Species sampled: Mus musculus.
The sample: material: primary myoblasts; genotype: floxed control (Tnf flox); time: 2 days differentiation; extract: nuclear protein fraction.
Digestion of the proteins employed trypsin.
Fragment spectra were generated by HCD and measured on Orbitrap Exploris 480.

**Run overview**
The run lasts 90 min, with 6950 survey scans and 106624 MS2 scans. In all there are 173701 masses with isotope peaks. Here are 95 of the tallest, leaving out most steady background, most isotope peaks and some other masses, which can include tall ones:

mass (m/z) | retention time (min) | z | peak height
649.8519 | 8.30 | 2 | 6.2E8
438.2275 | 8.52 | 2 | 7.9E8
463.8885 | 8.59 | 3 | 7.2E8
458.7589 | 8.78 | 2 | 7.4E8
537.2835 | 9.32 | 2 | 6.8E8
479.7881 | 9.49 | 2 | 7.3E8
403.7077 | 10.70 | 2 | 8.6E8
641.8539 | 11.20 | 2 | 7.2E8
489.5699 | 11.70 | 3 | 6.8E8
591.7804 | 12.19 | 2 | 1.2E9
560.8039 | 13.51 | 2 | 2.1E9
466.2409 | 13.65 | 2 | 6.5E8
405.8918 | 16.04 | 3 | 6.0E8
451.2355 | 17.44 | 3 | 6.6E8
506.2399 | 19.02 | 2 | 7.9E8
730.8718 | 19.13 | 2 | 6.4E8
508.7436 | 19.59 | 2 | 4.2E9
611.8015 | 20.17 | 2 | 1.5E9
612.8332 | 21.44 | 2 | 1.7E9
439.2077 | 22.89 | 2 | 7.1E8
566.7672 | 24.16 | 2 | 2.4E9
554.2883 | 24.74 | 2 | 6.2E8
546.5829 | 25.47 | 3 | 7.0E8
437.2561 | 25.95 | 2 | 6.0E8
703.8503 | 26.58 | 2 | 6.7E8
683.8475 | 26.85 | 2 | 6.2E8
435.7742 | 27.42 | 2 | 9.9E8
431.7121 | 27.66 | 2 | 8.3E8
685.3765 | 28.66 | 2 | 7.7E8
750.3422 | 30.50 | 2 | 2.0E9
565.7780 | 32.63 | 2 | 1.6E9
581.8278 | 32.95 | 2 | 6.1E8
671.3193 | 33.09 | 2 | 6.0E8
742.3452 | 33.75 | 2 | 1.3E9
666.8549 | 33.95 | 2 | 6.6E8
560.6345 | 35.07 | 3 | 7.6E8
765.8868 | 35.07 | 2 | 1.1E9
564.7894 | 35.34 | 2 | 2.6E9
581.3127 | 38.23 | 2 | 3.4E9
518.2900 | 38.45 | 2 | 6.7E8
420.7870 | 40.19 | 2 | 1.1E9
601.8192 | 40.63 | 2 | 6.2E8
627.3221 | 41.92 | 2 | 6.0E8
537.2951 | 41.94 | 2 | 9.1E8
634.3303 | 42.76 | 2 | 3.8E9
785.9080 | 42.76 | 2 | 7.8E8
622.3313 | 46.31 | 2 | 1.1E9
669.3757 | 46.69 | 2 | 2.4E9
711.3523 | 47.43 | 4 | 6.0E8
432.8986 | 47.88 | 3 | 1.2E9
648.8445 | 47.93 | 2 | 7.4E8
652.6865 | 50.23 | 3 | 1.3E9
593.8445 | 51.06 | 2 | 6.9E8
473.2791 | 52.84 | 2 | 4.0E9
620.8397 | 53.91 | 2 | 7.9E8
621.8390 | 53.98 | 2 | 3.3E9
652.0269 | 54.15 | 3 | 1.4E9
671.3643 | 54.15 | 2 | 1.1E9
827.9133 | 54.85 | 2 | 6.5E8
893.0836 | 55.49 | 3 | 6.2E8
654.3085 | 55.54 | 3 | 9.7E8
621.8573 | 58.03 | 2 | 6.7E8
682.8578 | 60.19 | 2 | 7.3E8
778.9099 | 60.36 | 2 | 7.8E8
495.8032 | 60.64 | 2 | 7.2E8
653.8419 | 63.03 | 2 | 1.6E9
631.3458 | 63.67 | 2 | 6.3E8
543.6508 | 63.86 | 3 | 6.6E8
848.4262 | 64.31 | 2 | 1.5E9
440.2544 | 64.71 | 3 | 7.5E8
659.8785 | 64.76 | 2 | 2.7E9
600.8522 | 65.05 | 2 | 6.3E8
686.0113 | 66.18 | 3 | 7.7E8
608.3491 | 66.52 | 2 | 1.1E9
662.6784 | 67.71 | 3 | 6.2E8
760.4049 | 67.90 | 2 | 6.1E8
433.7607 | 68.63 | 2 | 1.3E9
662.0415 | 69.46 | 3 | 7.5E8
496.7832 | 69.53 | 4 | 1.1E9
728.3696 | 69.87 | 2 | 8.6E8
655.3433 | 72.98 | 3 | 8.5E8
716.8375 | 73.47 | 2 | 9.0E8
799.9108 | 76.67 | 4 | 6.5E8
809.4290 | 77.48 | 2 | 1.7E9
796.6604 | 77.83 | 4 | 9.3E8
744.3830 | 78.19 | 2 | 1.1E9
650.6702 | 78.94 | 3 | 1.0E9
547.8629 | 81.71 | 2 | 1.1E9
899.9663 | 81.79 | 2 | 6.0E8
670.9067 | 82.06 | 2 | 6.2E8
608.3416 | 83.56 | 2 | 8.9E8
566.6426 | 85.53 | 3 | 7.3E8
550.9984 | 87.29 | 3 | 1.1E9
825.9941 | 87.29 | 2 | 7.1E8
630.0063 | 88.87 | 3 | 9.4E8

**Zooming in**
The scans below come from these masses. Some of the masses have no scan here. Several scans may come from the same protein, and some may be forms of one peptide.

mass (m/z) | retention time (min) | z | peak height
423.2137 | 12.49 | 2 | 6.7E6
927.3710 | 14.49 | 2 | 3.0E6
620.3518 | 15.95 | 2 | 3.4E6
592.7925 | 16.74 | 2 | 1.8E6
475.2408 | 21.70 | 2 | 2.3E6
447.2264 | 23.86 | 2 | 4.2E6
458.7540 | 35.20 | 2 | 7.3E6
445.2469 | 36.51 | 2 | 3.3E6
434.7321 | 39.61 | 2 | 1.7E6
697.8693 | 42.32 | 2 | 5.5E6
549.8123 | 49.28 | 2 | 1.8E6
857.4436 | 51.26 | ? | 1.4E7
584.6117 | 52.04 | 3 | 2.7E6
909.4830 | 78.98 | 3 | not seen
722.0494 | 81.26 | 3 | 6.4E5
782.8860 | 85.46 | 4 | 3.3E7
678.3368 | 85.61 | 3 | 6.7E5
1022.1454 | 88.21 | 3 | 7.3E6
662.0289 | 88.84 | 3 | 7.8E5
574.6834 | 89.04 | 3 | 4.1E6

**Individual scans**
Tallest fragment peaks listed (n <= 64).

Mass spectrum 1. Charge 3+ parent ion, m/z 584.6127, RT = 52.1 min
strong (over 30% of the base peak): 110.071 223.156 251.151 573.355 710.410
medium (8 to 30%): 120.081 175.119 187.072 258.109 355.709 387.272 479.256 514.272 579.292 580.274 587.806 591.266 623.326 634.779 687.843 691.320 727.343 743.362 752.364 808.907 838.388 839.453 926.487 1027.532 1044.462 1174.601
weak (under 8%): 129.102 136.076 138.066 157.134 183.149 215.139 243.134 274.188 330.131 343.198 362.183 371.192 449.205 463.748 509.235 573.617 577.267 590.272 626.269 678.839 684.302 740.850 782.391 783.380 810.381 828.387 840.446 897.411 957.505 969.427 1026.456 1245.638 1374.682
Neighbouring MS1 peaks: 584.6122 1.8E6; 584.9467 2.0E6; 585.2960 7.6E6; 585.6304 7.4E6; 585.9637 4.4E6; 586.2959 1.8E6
Candidate: ADAILGNQMFTHYDR
Posterior probability: 99%
From: Clathrin heavy chain 1 (Cltc, Q68FD5)
Peak identities:
175.119 y1
590.272 y4
691.320 y5
838.388 y6
969.427 y7
634.779 y10 2+
783.380 y13 2+
187.072 b2
258.109 b3
371.192 b4
626.269 y10-NH3 2+
897.411 b9-NH3
343.198 a4
110.071 imm. H
120.081 imm. F
136.076 imm. Y

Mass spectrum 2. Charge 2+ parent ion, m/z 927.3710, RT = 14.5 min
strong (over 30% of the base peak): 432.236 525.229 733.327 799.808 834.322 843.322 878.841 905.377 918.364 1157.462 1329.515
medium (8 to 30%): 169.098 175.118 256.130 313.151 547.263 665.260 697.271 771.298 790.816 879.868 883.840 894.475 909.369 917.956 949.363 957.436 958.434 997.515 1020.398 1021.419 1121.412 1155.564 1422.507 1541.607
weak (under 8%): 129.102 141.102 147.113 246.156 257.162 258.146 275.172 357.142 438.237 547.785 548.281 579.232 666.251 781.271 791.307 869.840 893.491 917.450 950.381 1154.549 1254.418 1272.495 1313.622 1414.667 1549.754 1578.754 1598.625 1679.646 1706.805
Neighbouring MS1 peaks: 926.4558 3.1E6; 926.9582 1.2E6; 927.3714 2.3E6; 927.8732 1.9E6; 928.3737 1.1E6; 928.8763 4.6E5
Candidate: PASGPDGDHDGDGEDWAR
Posterior probability: 99%
From: Endoplasmic reticulum protein SC65 (P3h4, Q8K2B0)
Peak identities:
175.118 y1
246.156 y2
432.236 y3
547.263 y4
733.327 y6
905.377 y8
1020.398 y9
1157.462 y10
579.232 y10 2+
1272.495 y11
1329.515 y12
665.260 y12 2+
1541.607 y14
771.298 y14 2+
1598.625 y15
799.808 y15 2+
843.322 y16 2+
878.841 y17 2+
169.098 b2
256.130 b3
313.151 b4
525.229 b6
697.271 b8
949.363 b10
1121.412 b12
1422.507 b15
1679.646 b17
790.816 y15-H2O 2+
791.307 y15-NH3 2+
869.840 y17-H2O 2+
141.102 a2
918.364 prec-H2O 2+
357.142 int. SGPD

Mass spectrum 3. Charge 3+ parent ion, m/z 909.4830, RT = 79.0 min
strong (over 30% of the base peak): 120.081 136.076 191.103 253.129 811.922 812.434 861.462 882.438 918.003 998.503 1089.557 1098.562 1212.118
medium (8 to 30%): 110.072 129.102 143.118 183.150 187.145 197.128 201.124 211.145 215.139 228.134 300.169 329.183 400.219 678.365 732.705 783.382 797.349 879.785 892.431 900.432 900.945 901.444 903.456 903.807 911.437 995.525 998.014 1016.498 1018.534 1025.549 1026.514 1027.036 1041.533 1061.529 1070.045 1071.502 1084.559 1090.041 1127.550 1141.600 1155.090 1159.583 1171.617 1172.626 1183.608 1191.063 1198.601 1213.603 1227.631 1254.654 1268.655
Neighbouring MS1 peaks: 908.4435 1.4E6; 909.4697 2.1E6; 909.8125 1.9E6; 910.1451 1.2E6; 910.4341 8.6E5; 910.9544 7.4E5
Candidate: WLLQHTEYRPQVAVIC[Carbamidomethyl]GSGLGGLTA
Posterior probability: 90%
From: Purine nucleoside phosphorylase (Pnp, P23492)
Peak identities:
191.103 y2
892.431 y10
300.169 b2
678.365 b5
1227.631 b9
811.922 b13 2+
861.462 b14 2+
918.003 b15 2+
998.014 b16 2+
1026.514 b17 2+
1070.045 b18 2+
1098.562 b19 2+
1155.090 b20 2+
1183.608 b21 2+
1212.118 b22 2+
1268.655 b23 2+
400.219 y5-H2O
1016.498 y20-NH3 2+
1084.559 y21-H2O 2+
1061.529 b18-NH3 2+
1089.557 b19-H2O 2+
1090.041 b19-NH3 2+
903.456 prec-H2O 3+
903.807 prec-NH3 3+
187.145 int. LT-CO
197.128 int. LT-H2O
215.139 int. LT
228.134 int. QV
329.183 int. GGLT
110.072 imm. H
136.076 imm. Y

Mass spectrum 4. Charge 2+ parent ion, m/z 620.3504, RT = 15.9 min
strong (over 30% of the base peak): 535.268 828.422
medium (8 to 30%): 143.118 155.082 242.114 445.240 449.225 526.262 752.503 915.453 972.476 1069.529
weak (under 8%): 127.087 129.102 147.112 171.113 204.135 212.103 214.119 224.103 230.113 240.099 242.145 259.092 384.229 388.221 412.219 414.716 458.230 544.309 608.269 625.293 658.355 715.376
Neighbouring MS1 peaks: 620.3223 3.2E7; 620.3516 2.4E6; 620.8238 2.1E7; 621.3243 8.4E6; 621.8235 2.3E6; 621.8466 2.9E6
Candidate: no reliable match

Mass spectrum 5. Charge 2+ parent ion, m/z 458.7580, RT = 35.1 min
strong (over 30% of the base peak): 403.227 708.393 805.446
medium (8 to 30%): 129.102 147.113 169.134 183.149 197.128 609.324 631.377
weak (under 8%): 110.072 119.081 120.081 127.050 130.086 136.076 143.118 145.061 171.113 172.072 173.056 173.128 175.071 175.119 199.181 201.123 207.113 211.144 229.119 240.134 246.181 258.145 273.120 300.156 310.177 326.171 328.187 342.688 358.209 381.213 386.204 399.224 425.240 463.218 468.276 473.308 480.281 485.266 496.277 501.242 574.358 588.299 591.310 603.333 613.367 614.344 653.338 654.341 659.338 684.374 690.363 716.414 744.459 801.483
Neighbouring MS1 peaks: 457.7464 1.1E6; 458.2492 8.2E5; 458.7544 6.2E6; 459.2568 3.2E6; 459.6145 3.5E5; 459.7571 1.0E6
Candidate: N[Deamidated]GIGTNLVK
Posterior probability: 99%
From: N-alpha-acetyltransferase 30 (Naa30, Q8CES0)
Peak identities:
147.113 y1
246.181 y2
473.308 y4
574.358 y5
631.377 y6
744.459 y7
801.483 y8
173.056 b2
129.102 y1-H2O
130.086 y1-NH3
613.367 y6-H2O
145.061 a2
258.145 a3

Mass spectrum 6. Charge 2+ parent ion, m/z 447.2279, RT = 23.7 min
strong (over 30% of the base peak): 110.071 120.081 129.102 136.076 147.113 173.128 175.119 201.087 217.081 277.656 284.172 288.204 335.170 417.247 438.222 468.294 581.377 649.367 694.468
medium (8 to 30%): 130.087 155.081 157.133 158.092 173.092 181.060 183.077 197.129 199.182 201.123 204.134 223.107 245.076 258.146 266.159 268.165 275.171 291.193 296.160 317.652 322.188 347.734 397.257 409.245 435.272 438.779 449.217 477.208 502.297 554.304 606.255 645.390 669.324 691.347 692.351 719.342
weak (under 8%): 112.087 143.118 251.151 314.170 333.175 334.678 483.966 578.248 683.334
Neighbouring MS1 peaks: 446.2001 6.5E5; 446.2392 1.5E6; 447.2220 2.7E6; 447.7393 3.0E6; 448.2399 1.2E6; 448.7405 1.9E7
Candidate: [Gln->pyro-Glu]-QLDHELR
Posterior probability: 98%
From: [F-actin]-monooxygenase MICAL1 (Mical1, Q8VDP3)
Peak identities:
175.119 y1
288.204 y2
417.247 y3
554.304 y4
277.656 y4 2+
669.324 y5
335.170 y5 2+
477.208 b4
606.255 b5
719.342 b6
158.092 y1-NH3
197.129 a2
449.217 a4
691.347 a6
438.222 prec-H2O 2+
110.071 imm. H
112.087 imm. R-NH3

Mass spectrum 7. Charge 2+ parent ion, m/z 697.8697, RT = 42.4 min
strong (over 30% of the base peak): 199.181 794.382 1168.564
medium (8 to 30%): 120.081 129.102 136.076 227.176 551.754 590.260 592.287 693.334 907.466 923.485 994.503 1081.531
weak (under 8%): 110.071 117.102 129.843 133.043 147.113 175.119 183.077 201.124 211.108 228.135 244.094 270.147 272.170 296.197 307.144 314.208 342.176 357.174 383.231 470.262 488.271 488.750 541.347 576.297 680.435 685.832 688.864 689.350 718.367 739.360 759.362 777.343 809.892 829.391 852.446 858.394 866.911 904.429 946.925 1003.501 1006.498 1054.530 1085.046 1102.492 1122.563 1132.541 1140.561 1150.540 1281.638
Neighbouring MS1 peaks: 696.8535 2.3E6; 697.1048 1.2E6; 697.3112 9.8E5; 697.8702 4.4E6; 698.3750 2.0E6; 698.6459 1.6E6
Candidate: LLSSSLTTGC[Carbamidomethyl]SLR
Posterior probability: 99%
From: N-alpha-acetyltransferase 30 (Naa30, Q8CES0)
Peak identities:
175.119 y1
592.287 y5
693.334 y6
794.382 y7
907.466 y8
994.503 y9
1081.531 y10
1168.564 y11
1281.638 y12
227.176 b2
314.208 b3
488.271 b5
488.750 y9-H2O 2+
296.197 b3-H2O
383.231 b4-H2O
470.262 b5-H2O
199.181 a2
688.864 prec-H2O 2+
689.350 prec-NH3 2+
201.124 int. LS
133.043 imm. C(cam)
Likely interfering peptide: VQNMALYADVSGK (2+, m/z 698.35): y1 147.113, b2 228.135, b3 342.176, y6 576.297, y7 739.360, y8 852.446, y9 923.485, y10 1054.530

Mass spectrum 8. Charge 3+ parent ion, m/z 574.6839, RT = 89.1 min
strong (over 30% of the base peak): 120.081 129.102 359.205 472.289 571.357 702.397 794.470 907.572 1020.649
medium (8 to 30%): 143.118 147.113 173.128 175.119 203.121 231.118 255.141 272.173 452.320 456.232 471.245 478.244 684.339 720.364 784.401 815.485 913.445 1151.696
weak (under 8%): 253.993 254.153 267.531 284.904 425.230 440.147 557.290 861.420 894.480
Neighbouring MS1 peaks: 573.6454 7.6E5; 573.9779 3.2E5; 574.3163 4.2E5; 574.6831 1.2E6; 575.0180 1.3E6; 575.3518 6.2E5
Candidate: KPLLLNDLLMVLSPR
Posterior probability: 99%
From: Clathrin heavy chain 1 (Cltc, Q68FD5)
Peak identities:
175.119 y1
272.173 y2
359.205 y3
472.289 y4
571.357 y5
702.397 y6
815.485 y7
452.320 b4
794.470 b7
907.572 b8
1020.649 b9
1151.696 b10
255.141 y2-NH3
203.121 int. MV-CO
231.118 int. MV

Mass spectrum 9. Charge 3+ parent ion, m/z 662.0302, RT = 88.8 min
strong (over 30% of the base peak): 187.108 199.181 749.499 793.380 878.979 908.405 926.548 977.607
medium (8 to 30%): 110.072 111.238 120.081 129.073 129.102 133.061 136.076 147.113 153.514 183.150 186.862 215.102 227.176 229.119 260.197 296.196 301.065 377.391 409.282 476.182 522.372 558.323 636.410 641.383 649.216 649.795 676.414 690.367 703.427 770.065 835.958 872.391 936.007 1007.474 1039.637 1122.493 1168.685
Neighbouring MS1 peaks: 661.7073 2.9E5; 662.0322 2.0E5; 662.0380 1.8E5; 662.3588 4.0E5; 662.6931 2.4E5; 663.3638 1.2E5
Candidate: LPVVIGGLLDVDCSEDVIK
Posterior probability: 99%
From: Clathrin heavy chain 1 (Cltc, Q68FD5)
Peak identities:
147.113 y1
260.197 y2
690.367 y6
793.380 y7
908.405 y8
1007.474 y9
1122.493 y10
936.007 y18 2+
409.282 b4
522.372 b5
636.410 b7
749.499 b8
977.607 b10
129.102 y1-H2O
183.150 a2
187.108 int. DV-CO
199.181 int. LL-CO
215.102 int. DV
227.176 int. LL
229.119 int. LD
296.196 int. PVV

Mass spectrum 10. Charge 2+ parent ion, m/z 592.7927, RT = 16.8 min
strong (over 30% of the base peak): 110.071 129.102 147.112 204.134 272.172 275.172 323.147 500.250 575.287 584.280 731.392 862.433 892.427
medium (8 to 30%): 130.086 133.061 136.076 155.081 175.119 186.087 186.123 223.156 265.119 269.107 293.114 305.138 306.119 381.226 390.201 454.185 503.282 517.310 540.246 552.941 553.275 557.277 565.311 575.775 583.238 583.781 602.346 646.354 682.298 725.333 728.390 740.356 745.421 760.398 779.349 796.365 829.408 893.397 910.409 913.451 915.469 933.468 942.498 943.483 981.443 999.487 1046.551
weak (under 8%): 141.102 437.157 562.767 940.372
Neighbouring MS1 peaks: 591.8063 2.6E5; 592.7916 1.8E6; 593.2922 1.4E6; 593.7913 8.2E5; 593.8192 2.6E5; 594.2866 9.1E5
Candidate: ANHMEVLDAGK
Posterior probability: 99%
From: Purine nucleoside phosphorylase (Pnp, P23492)
Peak identities:
147.112 y1
204.134 y2
275.172 y3
390.201 y4
503.282 y5
602.346 y6
731.392 y7
862.433 y8
999.487 y9
500.250 y9 2+
557.277 y10 2+
186.087 b2
323.147 b3
454.185 b4
682.298 b6
910.409 b8
981.443 b9
129.102 y1-H2O
130.086 y1-NH3
186.123 y2-H2O
305.138 b3-H2O
306.119 b3-NH3
437.157 b4-NH3
583.781 prec-H2O 2+
584.280 prec-NH3 2+
269.107 int. HM
110.071 imm. H

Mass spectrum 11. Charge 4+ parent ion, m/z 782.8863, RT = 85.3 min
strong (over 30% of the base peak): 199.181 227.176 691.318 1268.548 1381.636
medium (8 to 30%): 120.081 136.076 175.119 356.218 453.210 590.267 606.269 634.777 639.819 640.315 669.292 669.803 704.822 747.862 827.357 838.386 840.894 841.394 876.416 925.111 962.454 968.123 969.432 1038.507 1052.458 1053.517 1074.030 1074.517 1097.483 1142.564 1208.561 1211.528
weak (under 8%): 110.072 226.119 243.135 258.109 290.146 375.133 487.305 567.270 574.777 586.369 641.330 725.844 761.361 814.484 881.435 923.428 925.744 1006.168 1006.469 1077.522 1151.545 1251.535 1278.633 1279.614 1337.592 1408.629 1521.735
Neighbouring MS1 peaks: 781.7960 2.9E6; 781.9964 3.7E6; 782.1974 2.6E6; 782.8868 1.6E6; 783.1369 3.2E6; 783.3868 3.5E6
Against scan 1, the neutral mass is about 1376.70 Da heavier. Shared peaks include that scan's y1, y4, y5, y6, y7 and y10 2+.
Candidate: LLEMNLMHAPQVADAILGNQMFTHYDR
Posterior probability: 99%
From: Clathrin heavy chain 1 (Cltc, Q68FD5)
Peak identities:
175.119 y1
290.146 y2
453.210 y3
590.267 y4
691.318 y5
838.386 y6
969.432 y7
1097.483 y8
1211.528 y9
606.269 y9 2+
1268.548 y10
634.777 y10 2+
1381.636 y11
747.862 y12 2+
840.894 y14 2+
876.416 y15 2+
1038.507 y18 2+
1074.030 y19 2+
1142.564 y20 2+
881.435 y23 3+
925.111 y24 3+
968.123 y25 3+
227.176 b2
356.218 b3
1053.517 b9
1278.633 b11
639.819 b11 2+
1251.535 y10-NH3
199.181 a2
226.119 int. PQ
243.135 int. LE
258.109 int. ADA
375.133 int. EMN
110.072 imm. H
120.081 imm. F
136.076 imm. Y
841.394 y14 2+ 13C

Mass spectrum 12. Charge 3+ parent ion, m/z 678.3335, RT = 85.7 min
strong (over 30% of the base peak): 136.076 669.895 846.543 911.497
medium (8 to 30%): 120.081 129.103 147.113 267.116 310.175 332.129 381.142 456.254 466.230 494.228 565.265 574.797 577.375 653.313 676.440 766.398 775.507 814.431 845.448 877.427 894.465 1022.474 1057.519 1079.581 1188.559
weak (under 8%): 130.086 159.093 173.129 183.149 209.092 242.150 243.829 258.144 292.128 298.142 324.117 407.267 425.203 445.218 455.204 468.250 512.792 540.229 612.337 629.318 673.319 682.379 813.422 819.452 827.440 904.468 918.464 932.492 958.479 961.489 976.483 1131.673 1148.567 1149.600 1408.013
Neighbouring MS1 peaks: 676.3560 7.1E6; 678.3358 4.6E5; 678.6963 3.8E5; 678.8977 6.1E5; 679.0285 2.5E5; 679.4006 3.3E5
Candidate: EKDPVLYMYQLLDDYK
Posterior probability: 90%
From: Spindlin-1 (Spin1, Q61142)
Peak identities:
147.113 y1
310.175 y2
425.203 y3
540.229 y4
653.313 y5
766.398 y6
1057.519 y8
1188.559 y9
258.144 b2
682.379 b6
845.448 b7
976.483 b8
129.103 y1-H2O
130.086 y1-NH3
877.427 y7-NH3
136.076 imm. Y

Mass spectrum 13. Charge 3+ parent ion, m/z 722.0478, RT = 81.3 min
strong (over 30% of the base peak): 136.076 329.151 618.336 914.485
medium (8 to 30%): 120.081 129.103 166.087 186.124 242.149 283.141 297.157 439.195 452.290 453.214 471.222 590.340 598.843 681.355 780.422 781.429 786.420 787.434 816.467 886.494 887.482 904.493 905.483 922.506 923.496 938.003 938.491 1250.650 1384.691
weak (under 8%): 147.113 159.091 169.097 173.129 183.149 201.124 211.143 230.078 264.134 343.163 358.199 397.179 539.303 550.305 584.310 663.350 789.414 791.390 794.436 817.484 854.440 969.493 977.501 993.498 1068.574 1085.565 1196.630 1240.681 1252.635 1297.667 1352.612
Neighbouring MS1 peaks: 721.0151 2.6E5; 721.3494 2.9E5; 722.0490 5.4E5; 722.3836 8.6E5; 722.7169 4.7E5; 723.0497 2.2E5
Candidate: RFQSVPAQPGQTSPLLQYF
Posterior probability: 99%
From: Clathrin heavy chain 1 (Cltc, Q68FD5)
Peak identities:
166.087 y1
329.151 y2
780.422 y6
1250.650 y11
618.336 b5
358.199 b6 2+
786.420 b7
914.485 b8
1068.574 b10
1196.630 b11
1297.667 b12
1384.691 b13
439.195 y3-H2O
789.414 b15-NH3 2+
590.340 a5
886.494 a8
169.097 int. PA
183.149 int. PL-CO
211.143 int. PL
242.149 int. LQ
283.141 int. QPG
297.157 int. PAQ
452.290 int. PLLQ
471.222 int. PGQTS
120.081 imm. F
136.076 imm. Y

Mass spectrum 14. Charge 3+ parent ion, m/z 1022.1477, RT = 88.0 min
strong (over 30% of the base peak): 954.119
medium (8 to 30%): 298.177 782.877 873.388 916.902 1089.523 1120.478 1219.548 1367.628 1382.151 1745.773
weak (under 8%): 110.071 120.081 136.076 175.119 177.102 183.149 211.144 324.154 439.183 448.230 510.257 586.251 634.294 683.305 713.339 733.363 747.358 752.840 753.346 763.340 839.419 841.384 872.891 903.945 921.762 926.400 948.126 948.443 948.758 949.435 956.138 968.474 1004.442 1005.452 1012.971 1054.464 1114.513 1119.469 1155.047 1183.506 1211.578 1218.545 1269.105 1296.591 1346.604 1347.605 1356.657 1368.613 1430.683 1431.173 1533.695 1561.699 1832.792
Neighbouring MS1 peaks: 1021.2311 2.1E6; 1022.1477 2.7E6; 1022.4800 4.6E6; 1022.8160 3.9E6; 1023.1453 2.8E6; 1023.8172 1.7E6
Candidate: GFPPEDLMPLATAYGHALEQYEGESWR
Posterior probability: 99%
From: Endoplasmic reticulum protein SC65 (P3h4, Q8K2B0)
Peak identities:
175.119 y1
448.230 y3
634.294 y5
763.340 y6
926.400 y7
1054.464 y8
1183.506 y9
1296.591 y10
1367.628 y11
752.840 y12 2+
1561.699 y13
1089.523 y19 2+
1155.047 y20 2+
1211.578 y21 2+
1269.105 y22 2+
1382.151 y24 2+
921.762 y24 3+
1430.683 y25 2+
954.119 y25 3+
177.102 a2
324.154 int. PPE
439.183 int. PPED
683.305 int. PPEDLM
110.071 imm. H
120.081 imm. F
136.076 imm. Y
753.346 y12 2+ 13C
1431.173 y25 2+ 13C

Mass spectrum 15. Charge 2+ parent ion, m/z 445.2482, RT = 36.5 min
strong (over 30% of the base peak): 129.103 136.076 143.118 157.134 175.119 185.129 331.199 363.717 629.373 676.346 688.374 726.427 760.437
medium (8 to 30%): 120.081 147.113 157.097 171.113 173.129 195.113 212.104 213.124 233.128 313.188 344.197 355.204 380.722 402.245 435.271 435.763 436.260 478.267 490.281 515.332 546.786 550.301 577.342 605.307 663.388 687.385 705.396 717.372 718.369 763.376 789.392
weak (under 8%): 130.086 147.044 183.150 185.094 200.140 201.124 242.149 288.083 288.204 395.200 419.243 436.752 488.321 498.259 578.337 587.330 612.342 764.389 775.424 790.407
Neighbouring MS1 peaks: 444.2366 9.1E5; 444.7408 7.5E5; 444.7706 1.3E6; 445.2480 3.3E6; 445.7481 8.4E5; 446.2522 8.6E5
Candidate: YPNLNLR
Posterior probability: 99%
From: [F-actin]-monooxygenase MICAL1 (Mical1, Q8VDP3)
Peak identities:
175.119 y1
288.204 y2
402.245 y3
515.332 y4
629.373 y5
726.427 y6
363.717 y6 2+
612.342 y5-NH3
355.204 y6-NH3 2+
233.128 a2
136.076 imm. Y

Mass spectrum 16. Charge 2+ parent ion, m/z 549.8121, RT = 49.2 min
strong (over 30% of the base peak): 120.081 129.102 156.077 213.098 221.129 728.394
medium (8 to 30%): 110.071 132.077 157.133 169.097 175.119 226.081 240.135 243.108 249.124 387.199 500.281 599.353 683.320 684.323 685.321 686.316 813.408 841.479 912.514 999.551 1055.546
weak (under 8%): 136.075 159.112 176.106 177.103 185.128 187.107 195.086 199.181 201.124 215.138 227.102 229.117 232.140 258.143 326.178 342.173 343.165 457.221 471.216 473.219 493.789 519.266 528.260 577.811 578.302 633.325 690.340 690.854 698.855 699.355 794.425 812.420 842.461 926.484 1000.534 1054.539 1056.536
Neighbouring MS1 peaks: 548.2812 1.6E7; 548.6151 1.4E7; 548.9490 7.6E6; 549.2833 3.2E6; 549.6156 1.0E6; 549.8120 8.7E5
Candidate: VSALEVLPDR
Posterior probability: 99%
From: Spindlin-1 (Spin1, Q61142)
Peak identities:
175.119 y1
387.199 y3
599.353 y5
728.394 y6
841.479 y7
912.514 y8
999.551 y9
187.107 b2
258.143 b3
169.097 b2-H2O
240.135 b3-H2O
159.112 a2

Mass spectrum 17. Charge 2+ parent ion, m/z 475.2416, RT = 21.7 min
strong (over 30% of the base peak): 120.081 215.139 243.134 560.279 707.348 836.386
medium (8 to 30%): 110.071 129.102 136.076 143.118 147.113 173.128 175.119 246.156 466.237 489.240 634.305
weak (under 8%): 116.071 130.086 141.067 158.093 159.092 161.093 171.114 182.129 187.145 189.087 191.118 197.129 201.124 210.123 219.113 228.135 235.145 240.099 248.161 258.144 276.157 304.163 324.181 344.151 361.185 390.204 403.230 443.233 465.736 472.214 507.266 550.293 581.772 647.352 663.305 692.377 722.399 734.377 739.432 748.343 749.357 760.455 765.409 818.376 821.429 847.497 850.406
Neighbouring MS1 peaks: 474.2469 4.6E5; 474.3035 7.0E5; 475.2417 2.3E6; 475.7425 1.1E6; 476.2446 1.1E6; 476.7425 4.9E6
Candidate: LEFAQDAR
Posterior probability: 99%
From: [F-actin]-monooxygenase MICAL1 (Mical1, Q8VDP3)
Peak identities:
175.119 y1
246.156 y2
361.185 y3
489.240 y4
560.279 y5
707.348 y6
836.386 y7
243.134 b2
390.204 b3
158.093 y1-NH3
472.214 y4-NH3
818.376 y7-H2O
443.233 b4-H2O
215.139 a2
466.237 prec-H2O 2+
191.118 int. FA-CO
219.113 int. FA
120.081 imm. F

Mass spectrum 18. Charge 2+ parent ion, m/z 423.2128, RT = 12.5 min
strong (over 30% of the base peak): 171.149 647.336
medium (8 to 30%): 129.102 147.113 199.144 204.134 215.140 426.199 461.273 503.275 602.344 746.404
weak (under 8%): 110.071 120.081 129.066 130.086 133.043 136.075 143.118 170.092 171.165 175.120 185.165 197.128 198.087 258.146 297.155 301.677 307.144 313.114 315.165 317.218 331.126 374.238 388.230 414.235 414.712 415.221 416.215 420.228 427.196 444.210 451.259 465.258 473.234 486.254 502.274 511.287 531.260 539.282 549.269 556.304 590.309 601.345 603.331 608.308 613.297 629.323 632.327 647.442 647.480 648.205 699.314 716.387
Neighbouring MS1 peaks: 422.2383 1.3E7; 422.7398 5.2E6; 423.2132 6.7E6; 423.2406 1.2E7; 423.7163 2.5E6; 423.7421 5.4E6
Candidate: QS[Dehydrated]VELC[Carbamidomethyl]K
Posterior probability: 20%
Alternatives: QSVE[Dehydrated]LC[Carbamidomethyl]K [20%]
From: Clathrin heavy chain 1 (Cltc, Q68FD5), if the peptide is right
Peak identities under the best match:
147.113 y1
307.144 y2
420.228 y3
549.269 y4
198.087 b2
297.155 b3
426.199 b4
539.282 b5
699.314 b6
129.102 y1-H2O
130.086 y1-NH3
531.260 y4-H2O
170.092 a2
511.287 a5
133.043 imm. C(cam)

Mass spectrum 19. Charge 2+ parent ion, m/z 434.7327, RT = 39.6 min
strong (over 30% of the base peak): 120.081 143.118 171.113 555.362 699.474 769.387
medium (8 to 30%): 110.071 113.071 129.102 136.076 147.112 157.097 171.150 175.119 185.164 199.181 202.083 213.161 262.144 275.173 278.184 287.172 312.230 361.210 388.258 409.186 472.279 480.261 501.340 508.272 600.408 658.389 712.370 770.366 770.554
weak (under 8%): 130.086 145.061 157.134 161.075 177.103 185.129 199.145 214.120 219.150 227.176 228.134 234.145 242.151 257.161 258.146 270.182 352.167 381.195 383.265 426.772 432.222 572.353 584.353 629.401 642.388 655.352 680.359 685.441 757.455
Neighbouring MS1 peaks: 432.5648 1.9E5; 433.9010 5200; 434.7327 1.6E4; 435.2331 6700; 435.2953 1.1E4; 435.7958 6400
Candidate: VGGFFVDK
Posterior probability: 99%
From: Endoplasmic reticulum protein SC65 (P3h4, Q8K2B0)
Peak identities:
147.112 y1
262.144 y2
361.210 y3
508.272 y4
655.352 y5
712.370 y6
769.387 y7
157.097 b2
214.120 b3
130.086 y1-NH3
129.102 a2
352.167 int. GFF
409.186 int. GGFF
120.081 imm. F

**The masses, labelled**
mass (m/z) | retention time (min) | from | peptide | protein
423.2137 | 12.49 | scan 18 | QS[Dehydrated]VELC[Carbamidomethyl]K (only a guess) | Cltc, if the peptide is right
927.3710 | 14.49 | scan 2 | PASGPDGDHDGDGEDWAR | P3h4
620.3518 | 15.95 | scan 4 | unknown | -
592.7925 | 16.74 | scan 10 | ANHMEVLDAGK | Pnp
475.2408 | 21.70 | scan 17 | LEFAQDAR | Mical1
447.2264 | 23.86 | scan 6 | [Gln->pyro-Glu]-QLDHELR | Mical1
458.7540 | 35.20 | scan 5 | N[Deamidated]GIGTNLVK | Naa30
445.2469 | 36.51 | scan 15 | YPNLNLR | Mical1
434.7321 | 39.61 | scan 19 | VGGFFVDK | P3h4
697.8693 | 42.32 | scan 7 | LLSSSLTTGC[Carbamidomethyl]SLR | Naa30
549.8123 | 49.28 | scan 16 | VSALEVLPDR | Spin1
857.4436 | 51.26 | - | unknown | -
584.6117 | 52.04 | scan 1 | ADAILGNQMFTHYDR | Cltc
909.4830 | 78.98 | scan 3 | WLLQHTEYRPQVAVIC[Carbamidomethyl]GSGLGGLTA | Pnp
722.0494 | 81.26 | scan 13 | RFQSVPAQPGQTSPLLQYF | Cltc
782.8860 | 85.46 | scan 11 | LLEMNLMHAPQVADAILGNQMFTHYDR | Cltc
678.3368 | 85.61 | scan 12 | EKDPVLYMYQLLDDYK | Spin1
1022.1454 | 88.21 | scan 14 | GFPPEDLMPLATAYGHALEQYEGESWR | P3h4
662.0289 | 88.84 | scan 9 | LPVVIGGLLDVDCSEDVIK | Cltc
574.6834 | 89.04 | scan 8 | KPLLLNDLLMVLSPR | Cltc

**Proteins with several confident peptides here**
- Scans 1, 8, 9, 11 and 13: 5 peptides of Clathrin heavy chain 1 (Cltc, Q68FD5). These scans cover residues 400-418, 584-610, 812-830 and 1415-1429 of its 1675 residues. Scan 18 may belong here too.
- Scans 2, 14 and 19: 3 peptides of Endoplasmic reticulum protein SC65 (P3h4, Q8K2B0). These scans cover residues 27-53, 90-107 and 289-296 of its 443 residues.
- Scans 3 and 10: 2 peptides of Purine nucleoside phosphorylase (Pnp, P23492). These scans cover residues 16-40 and 255-265 of its 289 residues.
- Scans 5 and 7: 2 peptides of N-alpha-acetyltransferase 30 (Naa30, Q8CES0). These scans cover residues 188-200 and 298-306 of its 364 residues.
- Scans 6, 15 and 17: 3 peptides of [F-actin]-monooxygenase MICAL1 (Mical1, Q8VDP3). These scans cover residues 349-356, 466-472 and 993-999 of its 1048 residues.
- Scans 12 and 16: 2 peptides of Spindlin-1 (Spin1, Q61142). These scans cover residues 108-117 and 171-186 of its 262 residues.